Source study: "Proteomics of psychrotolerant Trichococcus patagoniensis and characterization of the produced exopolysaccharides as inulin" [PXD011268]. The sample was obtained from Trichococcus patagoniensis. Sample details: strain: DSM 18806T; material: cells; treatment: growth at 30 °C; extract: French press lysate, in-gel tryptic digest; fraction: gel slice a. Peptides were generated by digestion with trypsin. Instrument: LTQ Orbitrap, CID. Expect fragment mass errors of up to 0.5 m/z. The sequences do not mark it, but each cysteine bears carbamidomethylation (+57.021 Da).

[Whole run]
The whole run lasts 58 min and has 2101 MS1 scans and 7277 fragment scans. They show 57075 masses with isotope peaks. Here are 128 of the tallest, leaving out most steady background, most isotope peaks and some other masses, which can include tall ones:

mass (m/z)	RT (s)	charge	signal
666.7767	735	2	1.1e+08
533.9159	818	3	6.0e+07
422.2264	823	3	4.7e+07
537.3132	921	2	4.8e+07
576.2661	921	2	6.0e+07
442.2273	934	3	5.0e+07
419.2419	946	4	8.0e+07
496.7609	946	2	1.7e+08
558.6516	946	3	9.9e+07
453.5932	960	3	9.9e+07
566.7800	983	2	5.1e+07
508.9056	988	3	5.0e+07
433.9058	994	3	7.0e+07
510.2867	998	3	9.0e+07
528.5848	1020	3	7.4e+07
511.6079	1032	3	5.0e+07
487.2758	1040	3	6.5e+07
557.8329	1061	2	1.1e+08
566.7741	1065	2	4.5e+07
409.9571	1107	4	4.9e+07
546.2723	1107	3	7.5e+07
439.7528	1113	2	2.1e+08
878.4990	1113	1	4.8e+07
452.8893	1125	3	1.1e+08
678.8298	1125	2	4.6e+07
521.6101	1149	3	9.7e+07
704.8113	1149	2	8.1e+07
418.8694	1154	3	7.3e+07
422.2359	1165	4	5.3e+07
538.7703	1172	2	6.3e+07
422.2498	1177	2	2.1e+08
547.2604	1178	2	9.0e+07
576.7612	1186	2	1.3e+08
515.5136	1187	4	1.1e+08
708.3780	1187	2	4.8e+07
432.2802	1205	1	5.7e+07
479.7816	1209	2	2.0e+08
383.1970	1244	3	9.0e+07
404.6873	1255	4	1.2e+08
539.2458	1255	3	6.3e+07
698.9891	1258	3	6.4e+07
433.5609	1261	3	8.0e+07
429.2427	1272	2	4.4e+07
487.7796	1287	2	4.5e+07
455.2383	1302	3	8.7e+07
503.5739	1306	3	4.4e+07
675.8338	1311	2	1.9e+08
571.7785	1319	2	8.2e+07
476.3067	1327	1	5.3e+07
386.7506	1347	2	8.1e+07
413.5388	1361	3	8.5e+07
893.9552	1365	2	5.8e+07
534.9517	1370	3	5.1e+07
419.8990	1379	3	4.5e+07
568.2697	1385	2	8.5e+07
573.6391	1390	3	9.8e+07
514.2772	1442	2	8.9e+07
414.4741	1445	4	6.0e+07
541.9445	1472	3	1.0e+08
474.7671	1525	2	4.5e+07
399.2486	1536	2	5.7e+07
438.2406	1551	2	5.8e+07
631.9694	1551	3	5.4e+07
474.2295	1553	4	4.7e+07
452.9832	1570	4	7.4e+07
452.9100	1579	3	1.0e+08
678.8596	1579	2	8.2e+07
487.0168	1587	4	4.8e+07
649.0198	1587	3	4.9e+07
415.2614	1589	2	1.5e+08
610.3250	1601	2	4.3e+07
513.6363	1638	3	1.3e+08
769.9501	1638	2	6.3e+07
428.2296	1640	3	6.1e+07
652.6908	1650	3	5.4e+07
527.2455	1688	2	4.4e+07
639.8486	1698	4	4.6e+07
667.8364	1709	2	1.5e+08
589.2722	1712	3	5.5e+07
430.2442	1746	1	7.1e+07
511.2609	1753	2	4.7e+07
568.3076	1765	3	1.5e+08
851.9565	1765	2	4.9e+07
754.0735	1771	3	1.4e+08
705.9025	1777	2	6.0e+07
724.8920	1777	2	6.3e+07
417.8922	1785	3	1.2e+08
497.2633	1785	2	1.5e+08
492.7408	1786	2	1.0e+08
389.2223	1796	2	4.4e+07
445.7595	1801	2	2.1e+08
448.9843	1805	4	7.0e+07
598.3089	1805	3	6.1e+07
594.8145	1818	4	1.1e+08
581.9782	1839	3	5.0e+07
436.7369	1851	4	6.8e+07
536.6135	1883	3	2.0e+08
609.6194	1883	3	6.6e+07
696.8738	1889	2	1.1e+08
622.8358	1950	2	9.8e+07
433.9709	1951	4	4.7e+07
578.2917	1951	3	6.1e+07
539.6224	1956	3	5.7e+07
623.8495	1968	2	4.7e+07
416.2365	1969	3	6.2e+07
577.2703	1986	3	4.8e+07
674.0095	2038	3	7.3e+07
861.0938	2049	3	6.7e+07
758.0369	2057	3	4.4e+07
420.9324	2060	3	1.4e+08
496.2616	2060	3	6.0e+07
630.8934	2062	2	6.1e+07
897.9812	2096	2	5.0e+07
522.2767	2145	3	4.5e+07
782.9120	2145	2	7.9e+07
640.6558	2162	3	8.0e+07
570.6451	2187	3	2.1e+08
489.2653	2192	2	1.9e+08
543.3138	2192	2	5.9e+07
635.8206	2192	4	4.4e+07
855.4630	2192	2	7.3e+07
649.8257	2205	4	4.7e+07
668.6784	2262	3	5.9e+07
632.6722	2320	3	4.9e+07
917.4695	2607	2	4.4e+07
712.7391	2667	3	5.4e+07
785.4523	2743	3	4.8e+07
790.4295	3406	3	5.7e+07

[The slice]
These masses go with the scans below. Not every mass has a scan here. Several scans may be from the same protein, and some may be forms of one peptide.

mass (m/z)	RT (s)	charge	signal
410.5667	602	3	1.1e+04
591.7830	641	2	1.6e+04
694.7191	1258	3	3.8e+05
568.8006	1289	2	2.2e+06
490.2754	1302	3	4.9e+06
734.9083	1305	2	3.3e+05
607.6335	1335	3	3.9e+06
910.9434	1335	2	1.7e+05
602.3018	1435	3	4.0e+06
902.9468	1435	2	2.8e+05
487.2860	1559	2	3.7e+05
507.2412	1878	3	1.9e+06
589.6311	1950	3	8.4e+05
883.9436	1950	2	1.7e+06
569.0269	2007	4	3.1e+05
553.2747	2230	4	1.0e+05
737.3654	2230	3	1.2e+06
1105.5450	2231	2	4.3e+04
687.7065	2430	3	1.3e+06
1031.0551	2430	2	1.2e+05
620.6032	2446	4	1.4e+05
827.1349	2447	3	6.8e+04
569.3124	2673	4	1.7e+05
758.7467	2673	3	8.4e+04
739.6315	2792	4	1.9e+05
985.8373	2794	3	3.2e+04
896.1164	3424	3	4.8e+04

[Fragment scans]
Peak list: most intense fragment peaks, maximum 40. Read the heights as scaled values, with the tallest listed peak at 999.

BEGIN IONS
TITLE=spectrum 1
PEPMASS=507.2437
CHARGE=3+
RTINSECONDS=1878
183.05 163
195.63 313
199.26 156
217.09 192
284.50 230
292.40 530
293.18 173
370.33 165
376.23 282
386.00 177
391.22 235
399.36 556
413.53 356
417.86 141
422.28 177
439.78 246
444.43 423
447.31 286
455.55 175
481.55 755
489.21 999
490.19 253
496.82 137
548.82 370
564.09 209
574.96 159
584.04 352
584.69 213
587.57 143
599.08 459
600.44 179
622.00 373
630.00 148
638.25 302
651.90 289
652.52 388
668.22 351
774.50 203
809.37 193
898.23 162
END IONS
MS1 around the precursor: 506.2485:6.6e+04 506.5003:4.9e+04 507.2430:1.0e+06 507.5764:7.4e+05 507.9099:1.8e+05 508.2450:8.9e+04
Peptide call: unidentified

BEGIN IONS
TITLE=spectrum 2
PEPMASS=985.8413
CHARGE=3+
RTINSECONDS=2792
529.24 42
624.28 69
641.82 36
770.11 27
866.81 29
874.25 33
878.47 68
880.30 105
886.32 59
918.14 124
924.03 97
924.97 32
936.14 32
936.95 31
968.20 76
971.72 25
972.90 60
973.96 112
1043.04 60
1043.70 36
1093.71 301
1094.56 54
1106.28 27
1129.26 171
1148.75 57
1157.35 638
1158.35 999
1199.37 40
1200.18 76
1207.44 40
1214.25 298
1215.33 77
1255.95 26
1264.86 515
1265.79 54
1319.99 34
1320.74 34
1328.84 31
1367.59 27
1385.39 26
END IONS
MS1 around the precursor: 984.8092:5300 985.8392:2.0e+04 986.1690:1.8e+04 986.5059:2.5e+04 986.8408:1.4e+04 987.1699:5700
Peptide call: GELQTIGATTLDEYQKYIEKDAALER
Certainty: very strong
Alternatives: n/a
Protein: ATP-dependent Clp protease ATP-binding subunit ClpC (C8U37_12244, A0A2T5IC84)
What each peak is: 529.24 -> b5 | 878.47 -> y14(2+) | 880.30 -> y23-H2O(3+) | 918.14 -> y24-H2O(3+) or y24-NH3(3+) | 924.03 -> y24(3+) | 936.14 -> y15(2+) | 1043.04 -> y17(2+) | 1093.71 -> y18(2+) | 1129.26 -> y19(2+) | 1157.35 -> y20(2+) | 1207.44 -> y10 | 1214.25 -> y21(2+) | 1264.86 -> y22(2+) | 1328.84 -> y23(2+) | 1385.39 -> y24(2+)

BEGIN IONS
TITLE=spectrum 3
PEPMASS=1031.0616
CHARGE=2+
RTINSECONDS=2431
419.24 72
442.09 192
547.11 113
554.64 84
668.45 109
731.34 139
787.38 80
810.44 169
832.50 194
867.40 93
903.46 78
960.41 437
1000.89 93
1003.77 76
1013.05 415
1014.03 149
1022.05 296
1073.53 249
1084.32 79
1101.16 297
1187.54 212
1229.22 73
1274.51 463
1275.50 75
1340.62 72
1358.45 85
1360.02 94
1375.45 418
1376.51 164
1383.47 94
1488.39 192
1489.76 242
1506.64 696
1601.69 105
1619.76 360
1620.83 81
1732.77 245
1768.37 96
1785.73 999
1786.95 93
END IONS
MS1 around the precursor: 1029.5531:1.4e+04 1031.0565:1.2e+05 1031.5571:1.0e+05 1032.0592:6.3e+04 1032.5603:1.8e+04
Peptide call: NTILIMTSNLGATALRDEK
Certainty: very strong
Alternatives: n/a
Protein: ATP-dependent Clp protease ATP-binding subunit ClpC (C8U37_12244, A0A2T5IC84)
What each peak is: 442.09 -> b4 | 547.11 -> y4 | 731.34 -> y6 | 787.38 -> b7 | 810.44 -> y15(2+) | 832.50 -> y7 | 867.40 -> y16(2+) | 903.46 -> y8 | 960.41 -> y9 | 1022.05 -> prec-H2O(2+) | 1073.53 -> y10 | 1084.32 -> b10-NH3 | 1187.54 -> y11 | 1274.51 -> y12 | 1275.50 -> y12 isotope | 1375.45 -> y13 | 1376.51 -> y13 isotope | 1506.64 -> y14 | 1601.69 -> y15-H2O | 1619.76 -> y15 | 1620.83 -> y15 isotope | 1732.77 -> y16 | 1785.73 -> b17

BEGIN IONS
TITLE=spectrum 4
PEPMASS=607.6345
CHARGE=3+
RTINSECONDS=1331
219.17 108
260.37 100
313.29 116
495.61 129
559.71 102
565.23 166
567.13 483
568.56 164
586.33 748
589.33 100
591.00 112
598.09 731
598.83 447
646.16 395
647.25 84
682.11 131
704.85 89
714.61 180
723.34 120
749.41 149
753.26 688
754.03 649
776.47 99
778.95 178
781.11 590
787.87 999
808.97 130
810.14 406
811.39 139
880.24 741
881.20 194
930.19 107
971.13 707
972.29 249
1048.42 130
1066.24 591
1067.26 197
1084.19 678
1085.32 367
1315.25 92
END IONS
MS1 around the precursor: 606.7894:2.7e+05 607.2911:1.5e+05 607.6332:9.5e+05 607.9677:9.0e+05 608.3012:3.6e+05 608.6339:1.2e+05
Peptide call: M[Oxidation]VEQQAQTITHYDLK
Certainty: strong
Alternatives: n/a
Protein: ATP-dependent Clp protease ATP-binding subunit ClpC (C8U37_12244, A0A2T5IC84)
What each peak is: 219.17 -> a2 | 260.37 -> y2 | 495.61 -> y8(2+) | 559.71 -> y9(2+) | 723.34 -> y12(2+) | 776.47 -> y6 | 778.95 -> y13-H2O(2+) | 781.11 -> b13(2+) | 787.87 -> y13(2+)

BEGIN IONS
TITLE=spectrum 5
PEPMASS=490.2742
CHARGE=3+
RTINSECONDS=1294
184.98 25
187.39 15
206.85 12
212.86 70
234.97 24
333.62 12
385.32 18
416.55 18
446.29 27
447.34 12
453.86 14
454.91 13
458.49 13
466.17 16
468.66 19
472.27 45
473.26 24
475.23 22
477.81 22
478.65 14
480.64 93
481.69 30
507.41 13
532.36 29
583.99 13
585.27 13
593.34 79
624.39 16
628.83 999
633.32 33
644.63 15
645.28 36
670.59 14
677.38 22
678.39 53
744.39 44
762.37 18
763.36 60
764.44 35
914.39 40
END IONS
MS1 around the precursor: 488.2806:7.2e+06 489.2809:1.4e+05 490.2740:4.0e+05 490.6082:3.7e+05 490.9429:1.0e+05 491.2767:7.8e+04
Peptide call: IVAGDVPDTLANKR
Certainty: strong
Alternatives: n/a
Protein: ATP-dependent Clp protease ATP-binding subunit ClpC (C8U37_12244, A0A2T5IC84)
What each peak is: 593.34 -> y11(2+) | 628.83 -> y12(2+) | 678.39 -> y13(2+) | 914.39 -> y8

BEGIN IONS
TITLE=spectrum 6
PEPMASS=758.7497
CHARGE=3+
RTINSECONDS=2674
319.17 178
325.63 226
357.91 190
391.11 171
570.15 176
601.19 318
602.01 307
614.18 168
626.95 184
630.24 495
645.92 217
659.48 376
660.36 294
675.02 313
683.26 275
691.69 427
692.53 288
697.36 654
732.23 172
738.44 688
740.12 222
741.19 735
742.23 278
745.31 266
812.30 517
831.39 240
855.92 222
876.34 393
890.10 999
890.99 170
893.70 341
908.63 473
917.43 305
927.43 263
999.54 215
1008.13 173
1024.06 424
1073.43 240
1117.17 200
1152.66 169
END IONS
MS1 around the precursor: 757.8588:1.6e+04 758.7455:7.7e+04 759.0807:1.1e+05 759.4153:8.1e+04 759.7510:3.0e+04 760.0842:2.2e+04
Peptide call: AIQKEIEDKLSEEMLSGLIK
Certainty: strong
Alternatives: n/a
Protein: ATP-dependent Clp protease ATP-binding subunit ClpC (C8U37_12244, A0A2T5IC84)
What each peak is: 570.15 -> b5 | 630.24 -> y6 | 683.26 -> b6 | 697.36 -> y18(3+) | 732.23 -> y13(2+) | 812.30 -> b7 | 890.10 -> y8 | 890.99 -> y8 isotope | 917.43 -> y16(2+) | 927.43 -> b8 | 1008.13 -> b18(2+)

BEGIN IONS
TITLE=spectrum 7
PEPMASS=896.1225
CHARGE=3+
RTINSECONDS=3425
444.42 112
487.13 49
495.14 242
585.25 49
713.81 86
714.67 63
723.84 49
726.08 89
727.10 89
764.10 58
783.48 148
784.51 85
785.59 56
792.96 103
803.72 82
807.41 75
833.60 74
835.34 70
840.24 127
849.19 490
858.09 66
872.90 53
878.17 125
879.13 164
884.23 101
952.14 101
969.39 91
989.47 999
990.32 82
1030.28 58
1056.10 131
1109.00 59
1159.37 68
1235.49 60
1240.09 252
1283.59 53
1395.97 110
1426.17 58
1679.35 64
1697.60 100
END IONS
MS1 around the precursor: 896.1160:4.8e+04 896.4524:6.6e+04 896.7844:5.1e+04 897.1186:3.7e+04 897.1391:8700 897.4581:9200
Peptide call: VTENDVAEVVALWTGIPVNQM[Oxidation]EQK
Certainty: strong
Alternatives: n/a
Protein: ATP-dependent Clp protease ATP-binding subunit ClpC (C8U37_12244, A0A2T5IC84)
What each peak is: 495.14 -> y8(2+) | 713.81 -> b13(2+) | 723.84 -> y12(2+) | 764.10 -> b14(2+) | 792.96 -> b15(2+) or y6 | 840.24 -> b8-H2O or b16-H2O(2+) | 849.19 -> b16(2+) | 858.09 -> b8 | 989.47 -> y8 | 990.32 -> y8 isotope | 1056.10 -> b10 or y19-NH3(2+) | 1159.37 -> y10 | 1697.60 -> b16

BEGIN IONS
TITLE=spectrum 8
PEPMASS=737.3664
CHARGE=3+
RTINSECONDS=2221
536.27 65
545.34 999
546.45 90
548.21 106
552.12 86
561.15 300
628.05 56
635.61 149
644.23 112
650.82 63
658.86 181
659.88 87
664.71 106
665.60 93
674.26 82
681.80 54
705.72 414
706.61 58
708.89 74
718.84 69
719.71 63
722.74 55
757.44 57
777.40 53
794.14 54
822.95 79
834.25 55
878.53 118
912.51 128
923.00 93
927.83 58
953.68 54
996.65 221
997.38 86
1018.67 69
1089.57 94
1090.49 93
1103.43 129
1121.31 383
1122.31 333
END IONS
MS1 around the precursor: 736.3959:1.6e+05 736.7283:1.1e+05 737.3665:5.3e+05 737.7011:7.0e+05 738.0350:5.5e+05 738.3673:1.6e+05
Peptide call: FAPIHIDEPTPEESVEIMR
Certainty: strong
Alternatives: n/a
Protein: ATP-dependent Clp protease ATP-binding subunit ClpC (C8U37_12244, A0A2T5IC84)
What each peak is: 536.27 -> y9-H2O(2+) | 545.34 -> y9(2+) | 548.21 -> y4 | 552.12 -> b10-H2O(2+) | 561.15 -> b10(2+) | 644.23 -> y11(2+) | 664.71 -> y17(3+) | 674.26 -> b12(2+) | 708.89 -> y12(2+) | 794.14 -> b7 | 996.65 -> y17(2+) | 1018.67 -> b18(2+) | 1089.57 -> y9 | 1103.43 -> b10-H2O | 1121.31 -> b10 | 1122.31 -> b10 isotope

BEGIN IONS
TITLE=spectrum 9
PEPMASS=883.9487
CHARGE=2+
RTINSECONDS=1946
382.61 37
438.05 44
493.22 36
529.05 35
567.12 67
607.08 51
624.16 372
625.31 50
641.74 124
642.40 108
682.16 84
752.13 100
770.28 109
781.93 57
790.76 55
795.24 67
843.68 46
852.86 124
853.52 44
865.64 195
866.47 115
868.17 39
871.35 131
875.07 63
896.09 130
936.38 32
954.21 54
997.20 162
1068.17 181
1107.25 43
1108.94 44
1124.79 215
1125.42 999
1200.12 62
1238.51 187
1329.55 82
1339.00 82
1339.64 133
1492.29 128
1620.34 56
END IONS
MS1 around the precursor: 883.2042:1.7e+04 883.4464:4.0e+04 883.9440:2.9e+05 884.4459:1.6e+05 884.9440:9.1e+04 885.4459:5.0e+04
Peptide call: GELQTIGATTLDEYQK
Certainty: very strong
Alternatives: n/a
Protein: ATP-dependent Clp protease ATP-binding subunit ClpC (C8U37_12244, A0A2T5IC84)
What each peak is: 438.05 -> y3 | 529.05 -> b5 | 567.12 -> y4 | 624.16 -> b6-H2O | 642.40 -> b6 | 682.16 -> y5 or b7-NH3 | 752.13 -> b8-H2O | 770.28 -> b8 | 781.93 -> y14-H2O(2+) | 790.76 -> y14(2+) | 795.24 -> y6 | 871.35 -> b9 | 954.21 -> b10-H2O | 997.20 -> y8 | 1107.25 -> y10-H2O | 1125.42 -> y10 | 1238.51 -> y11 | 1329.55 -> b13 | 1339.64 -> y12

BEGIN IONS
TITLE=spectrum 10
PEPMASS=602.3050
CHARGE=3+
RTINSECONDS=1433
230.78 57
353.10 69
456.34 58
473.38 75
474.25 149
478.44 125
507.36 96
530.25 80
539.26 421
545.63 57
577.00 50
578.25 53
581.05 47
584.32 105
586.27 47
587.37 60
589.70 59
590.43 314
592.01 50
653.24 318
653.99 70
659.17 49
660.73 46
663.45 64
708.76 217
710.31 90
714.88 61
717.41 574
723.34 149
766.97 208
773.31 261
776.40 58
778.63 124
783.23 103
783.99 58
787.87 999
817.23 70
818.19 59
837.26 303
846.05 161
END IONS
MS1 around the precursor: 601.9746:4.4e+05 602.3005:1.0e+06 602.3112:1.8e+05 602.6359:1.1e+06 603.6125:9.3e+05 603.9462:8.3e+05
Relative to scan 4, the neutral mass is about 15.99 Da lighter. Shared peaks include that scan's y6, y12(2+) and y13(2+). Shifted by that mass, divided by the ion's charge: that scan's b13(2+) to 773.31.
Peptide call: MVEQQAQTITHYDLK
Certainty: strong
Alternatives: n/a
Protein: ATP-dependent Clp protease ATP-binding subunit ClpC (C8U37_12244, A0A2T5IC84)
What each peak is: 723.34 -> y12(2+) | 773.31 -> b13(2+) | 776.40 -> y6 | 787.87 -> y13(2+) | 837.26 -> y14(2+)

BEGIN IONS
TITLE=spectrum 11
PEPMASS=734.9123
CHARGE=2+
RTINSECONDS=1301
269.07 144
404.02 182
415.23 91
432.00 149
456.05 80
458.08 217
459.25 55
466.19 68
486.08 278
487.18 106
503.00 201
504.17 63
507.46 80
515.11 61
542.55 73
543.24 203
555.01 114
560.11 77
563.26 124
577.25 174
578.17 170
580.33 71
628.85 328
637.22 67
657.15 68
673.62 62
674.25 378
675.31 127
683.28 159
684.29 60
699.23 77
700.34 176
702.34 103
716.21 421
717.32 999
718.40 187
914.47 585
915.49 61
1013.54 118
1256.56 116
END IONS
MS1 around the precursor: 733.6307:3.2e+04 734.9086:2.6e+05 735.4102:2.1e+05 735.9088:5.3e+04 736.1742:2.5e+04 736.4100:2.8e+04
Peptide call: IVAGDVPDTLANKR
Certainty: strong
Alternatives: n/a
Protein: ATP-dependent Clp protease ATP-binding subunit ClpC (C8U37_12244, A0A2T5IC84)
What each peak is: 456.05 -> b5 | 507.46 -> y9(2+) | 628.85 -> y12(2+) | 702.34 -> y6 | 914.47 -> y8 | 915.49 -> y8 isotope | 1013.54 -> y9 | 1256.56 -> y12

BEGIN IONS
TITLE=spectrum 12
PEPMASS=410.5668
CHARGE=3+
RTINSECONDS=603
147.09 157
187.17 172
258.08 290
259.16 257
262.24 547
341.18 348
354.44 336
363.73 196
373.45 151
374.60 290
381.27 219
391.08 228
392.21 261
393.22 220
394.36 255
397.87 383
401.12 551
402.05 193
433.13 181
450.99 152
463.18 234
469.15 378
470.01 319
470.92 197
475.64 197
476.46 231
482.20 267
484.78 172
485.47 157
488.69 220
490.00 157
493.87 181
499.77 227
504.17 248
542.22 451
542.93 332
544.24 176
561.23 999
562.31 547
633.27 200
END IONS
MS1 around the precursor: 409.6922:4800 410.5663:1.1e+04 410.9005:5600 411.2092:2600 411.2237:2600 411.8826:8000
Peptide call: RAIQKEIEDK
Certainty: very strong
Alternatives: n/a
Protein: ATP-dependent Clp protease ATP-binding subunit ClpC (C8U37_12244, A0A2T5IC84)
What each peak is: 147.09 -> y1 | 262.24 -> y2 | 341.18 -> b3 | 363.73 -> b6(2+) | 381.27 -> y6(2+) | 391.08 -> y3 | 469.15 -> b4 | 484.78 -> b8(2+) | 504.17 -> y4 | 542.22 -> b9(2+) | 633.27 -> y5

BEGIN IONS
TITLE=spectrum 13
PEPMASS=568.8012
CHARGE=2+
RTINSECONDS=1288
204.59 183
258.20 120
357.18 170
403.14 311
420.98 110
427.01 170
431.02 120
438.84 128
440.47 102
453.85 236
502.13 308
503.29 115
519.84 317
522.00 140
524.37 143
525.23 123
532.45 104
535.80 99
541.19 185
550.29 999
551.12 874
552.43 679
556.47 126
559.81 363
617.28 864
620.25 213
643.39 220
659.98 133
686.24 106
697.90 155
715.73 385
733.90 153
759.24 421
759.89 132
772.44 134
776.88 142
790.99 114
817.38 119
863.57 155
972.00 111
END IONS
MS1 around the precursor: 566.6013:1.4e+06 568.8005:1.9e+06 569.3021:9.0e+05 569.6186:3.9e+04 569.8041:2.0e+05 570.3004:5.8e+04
Peptide call: FGDTVTIGAQK
Certainty: very strong
Alternatives: n/a
Protein: ATP-dependent Clp protease ATP-binding subunit ClpC (C8U37_12244, A0A2T5IC84)
What each peak is: 403.14 -> y4 | 420.98 -> b4 | 502.13 -> b5-H2O | 503.29 -> b5-H2O isotope | 519.84 -> b5 | 559.81 -> prec-H2O(2+) | 617.28 -> y6 | 817.38 -> y8

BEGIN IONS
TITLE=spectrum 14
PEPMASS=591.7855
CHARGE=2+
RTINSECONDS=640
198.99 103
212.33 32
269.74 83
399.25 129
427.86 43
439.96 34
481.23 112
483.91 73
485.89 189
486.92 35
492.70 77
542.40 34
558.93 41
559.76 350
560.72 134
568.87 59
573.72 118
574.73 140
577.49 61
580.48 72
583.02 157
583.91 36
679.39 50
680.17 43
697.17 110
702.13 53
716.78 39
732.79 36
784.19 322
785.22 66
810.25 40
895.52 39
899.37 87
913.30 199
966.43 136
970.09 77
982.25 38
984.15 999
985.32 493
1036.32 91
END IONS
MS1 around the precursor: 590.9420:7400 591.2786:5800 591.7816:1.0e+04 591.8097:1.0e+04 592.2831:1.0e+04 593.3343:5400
Peptide call: VVAESTDGNYK
Certainty: very strong
Alternatives: n/a
Protein: Peptidoglycan hydrolase (C8U37_102150, A0A2T5IQD6)
What each peak is: 198.99 -> b2 | 399.25 -> b4 | 481.23 -> y4 | 485.89 -> b5 | 486.92 -> b5 isotope | 492.70 -> y9(2+) | 542.40 -> y10(2+) | 697.17 -> y6 | 702.13 -> b7 | 784.19 -> y7 | 785.22 -> y7 isotope | 913.30 -> y8 | 966.43 -> y9-H2O | 984.15 -> y9 | 985.32 -> y9 isotope | 1036.32 -> b10

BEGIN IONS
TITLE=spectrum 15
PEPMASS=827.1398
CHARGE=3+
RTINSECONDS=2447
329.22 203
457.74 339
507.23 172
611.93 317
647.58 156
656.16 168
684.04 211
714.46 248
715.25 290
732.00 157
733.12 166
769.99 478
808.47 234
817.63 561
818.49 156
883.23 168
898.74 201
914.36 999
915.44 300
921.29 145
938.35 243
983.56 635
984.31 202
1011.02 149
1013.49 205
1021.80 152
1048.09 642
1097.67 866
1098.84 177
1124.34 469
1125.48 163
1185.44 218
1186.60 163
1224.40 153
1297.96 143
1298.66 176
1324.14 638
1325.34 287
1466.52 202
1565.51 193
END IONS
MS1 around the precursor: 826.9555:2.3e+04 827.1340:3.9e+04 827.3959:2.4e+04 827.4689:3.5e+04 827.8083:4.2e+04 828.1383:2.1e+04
Compared with scan 11, the neutral mass is about 1010.59 Da heavier. The peaks in common include scan 11's y8, y9 and y9(2+). Moved by the same mass: scan 11's b5 to 1466.52 (b15 here).
Peptide call: TAIVEGLAQKIVAGDVPDTLANKR
Certainty: strong
Alternatives: n/a
Protein: ATP-dependent Clp protease ATP-binding subunit ClpC (C8U37_12244, A0A2T5IC84)
What each peak is: 457.74 -> y8(2+) | 507.23 -> y9(2+) | 611.93 -> b12(2+) | 647.58 -> b13(2+) | 656.16 -> y19(3+) or a7 | 684.04 -> b7 | 732.00 -> y21(3+) | 769.99 -> y22(3+) | 883.23 -> b9 | 898.74 -> y17(2+) | 914.36 -> y8 | 915.44 -> y8 isotope | 983.56 -> y19(2+) | 1013.49 -> y9 | 1048.09 -> y20(2+) | 1097.67 -> y21(2+) | 1124.34 -> b11 | 1125.48 -> b11 isotope | 1185.44 -> y11 | 1186.60 -> y11 isotope | 1466.52 -> b15 | 1565.51 -> b16

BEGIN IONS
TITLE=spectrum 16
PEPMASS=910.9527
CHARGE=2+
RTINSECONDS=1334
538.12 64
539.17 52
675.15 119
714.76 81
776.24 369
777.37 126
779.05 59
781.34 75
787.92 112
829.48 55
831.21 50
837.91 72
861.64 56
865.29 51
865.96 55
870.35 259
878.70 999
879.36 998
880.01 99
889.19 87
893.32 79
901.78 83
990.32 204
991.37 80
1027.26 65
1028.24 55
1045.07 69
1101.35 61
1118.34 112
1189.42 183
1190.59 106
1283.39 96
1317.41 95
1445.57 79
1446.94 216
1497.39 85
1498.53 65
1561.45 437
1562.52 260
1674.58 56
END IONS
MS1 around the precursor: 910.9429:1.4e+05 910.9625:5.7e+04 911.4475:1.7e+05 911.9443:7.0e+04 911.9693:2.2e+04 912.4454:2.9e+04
Same neutral mass as scan 4, in a different charge state and at about the same time. The peaks in common include that scan's b13(2+), y6 and y13(2+).
Peptide call: M[Oxidation]VEQQAQTITHYDLK
Certainty: very strong
Alternatives: n/a
Protein: ATP-dependent Clp protease ATP-binding subunit ClpC (C8U37_12244, A0A2T5IC84)
What each peak is: 538.12 -> y4 | 675.15 -> y5 | 776.24 -> y6 | 777.37 -> y6 isotope | 781.34 -> b13(2+) | 787.92 -> y13(2+) | 831.21 -> b7 | 889.19 -> y7 | 901.78 -> prec-H2O(2+) | 990.32 -> y8 | 991.37 -> y8 isotope | 1027.26 -> b9-H2O | 1101.35 -> y9-NH3 | 1118.34 -> y9 | 1189.42 -> y10 | 1190.59 -> y10 isotope | 1283.39 -> b11 | 1317.41 -> y11 | 1445.57 -> y12 | 1561.45 -> b13 | 1562.52 -> b13 isotope | 1674.58 -> b14

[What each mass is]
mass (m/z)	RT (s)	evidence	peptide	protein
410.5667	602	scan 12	RAIQKEIEDK	ATP-dependent Clp protease ATP-binding subunit ClpC (A0A2T5IC84)
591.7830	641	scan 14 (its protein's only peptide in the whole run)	VVAESTDGNYK	Peptidoglycan hydrolase (A0A2T5IQD6) (rests on one peptide)
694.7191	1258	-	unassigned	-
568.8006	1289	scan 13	FGDTVTIGAQK	ATP-dependent Clp protease ATP-binding subunit ClpC (A0A2T5IC84)
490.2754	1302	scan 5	IVAGDVPDTLANKR	ATP-dependent Clp protease ATP-binding subunit ClpC (A0A2T5IC84)
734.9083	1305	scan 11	IVAGDVPDTLANKR	ATP-dependent Clp protease ATP-binding subunit ClpC (A0A2T5IC84)
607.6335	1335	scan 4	M[Oxidation]VEQQAQTITHYDLK	ATP-dependent Clp protease ATP-binding subunit ClpC (A0A2T5IC84)
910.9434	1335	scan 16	M[Oxidation]VEQQAQTITHYDLK	ATP-dependent Clp protease ATP-binding subunit ClpC (A0A2T5IC84)
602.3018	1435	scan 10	MVEQQAQTITHYDLK	ATP-dependent Clp protease ATP-binding subunit ClpC (A0A2T5IC84)
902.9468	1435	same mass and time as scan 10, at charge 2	MVEQQAQTITHYDLK	ATP-dependent Clp protease ATP-binding subunit ClpC (A0A2T5IC84)
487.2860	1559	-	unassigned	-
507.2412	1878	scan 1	unassigned	-
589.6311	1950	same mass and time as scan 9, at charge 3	GELQTIGATTLDEYQK	ATP-dependent Clp protease ATP-binding subunit ClpC (A0A2T5IC84)
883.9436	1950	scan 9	GELQTIGATTLDEYQK	ATP-dependent Clp protease ATP-binding subunit ClpC (A0A2T5IC84)
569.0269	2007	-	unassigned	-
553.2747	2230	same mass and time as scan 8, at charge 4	FAPIHIDEPTPEESVEIMR	ATP-dependent Clp protease ATP-binding subunit ClpC (A0A2T5IC84)
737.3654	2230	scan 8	FAPIHIDEPTPEESVEIMR	ATP-dependent Clp protease ATP-binding subunit ClpC (A0A2T5IC84)
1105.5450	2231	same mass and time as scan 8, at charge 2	FAPIHIDEPTPEESVEIMR	ATP-dependent Clp protease ATP-binding subunit ClpC (A0A2T5IC84)
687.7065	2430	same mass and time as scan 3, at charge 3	NTILIMTSNLGATALRDEK	ATP-dependent Clp protease ATP-binding subunit ClpC (A0A2T5IC84)
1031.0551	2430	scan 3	NTILIMTSNLGATALRDEK	ATP-dependent Clp protease ATP-binding subunit ClpC (A0A2T5IC84)
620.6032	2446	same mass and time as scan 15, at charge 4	TAIVEGLAQKIVAGDVPDTLANKR	ATP-dependent Clp protease ATP-binding subunit ClpC (A0A2T5IC84)
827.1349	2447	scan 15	TAIVEGLAQKIVAGDVPDTLANKR	ATP-dependent Clp protease ATP-binding subunit ClpC (A0A2T5IC84)
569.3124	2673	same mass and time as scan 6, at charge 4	AIQKEIEDKLSEEMLSGLIK	ATP-dependent Clp protease ATP-binding subunit ClpC (A0A2T5IC84)
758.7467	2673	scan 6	AIQKEIEDKLSEEMLSGLIK	ATP-dependent Clp protease ATP-binding subunit ClpC (A0A2T5IC84)
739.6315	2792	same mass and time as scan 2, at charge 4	GELQTIGATTLDEYQKYIEKDAALER	ATP-dependent Clp protease ATP-binding subunit ClpC (A0A2T5IC84)
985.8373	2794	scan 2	GELQTIGATTLDEYQKYIEKDAALER	ATP-dependent Clp protease ATP-binding subunit ClpC (A0A2T5IC84)
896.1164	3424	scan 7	VTENDVAEVVALWTGIPVNQM[Oxidation]EQK	ATP-dependent Clp protease ATP-binding subunit ClpC (A0A2T5IC84)

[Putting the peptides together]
- Scans 2, 3, 4, 5, 6, 7, 8, 9, 10, 11, 12, 13, 15 and 16: 11 peptides of ATP-dependent Clp protease ATP-binding subunit ClpC (C8U37_12244, A0A2T5IC84). These scans cover residues 222-245, 314-339, 341-359, 463-501, 658-676 and 774-805 of its 828 residues.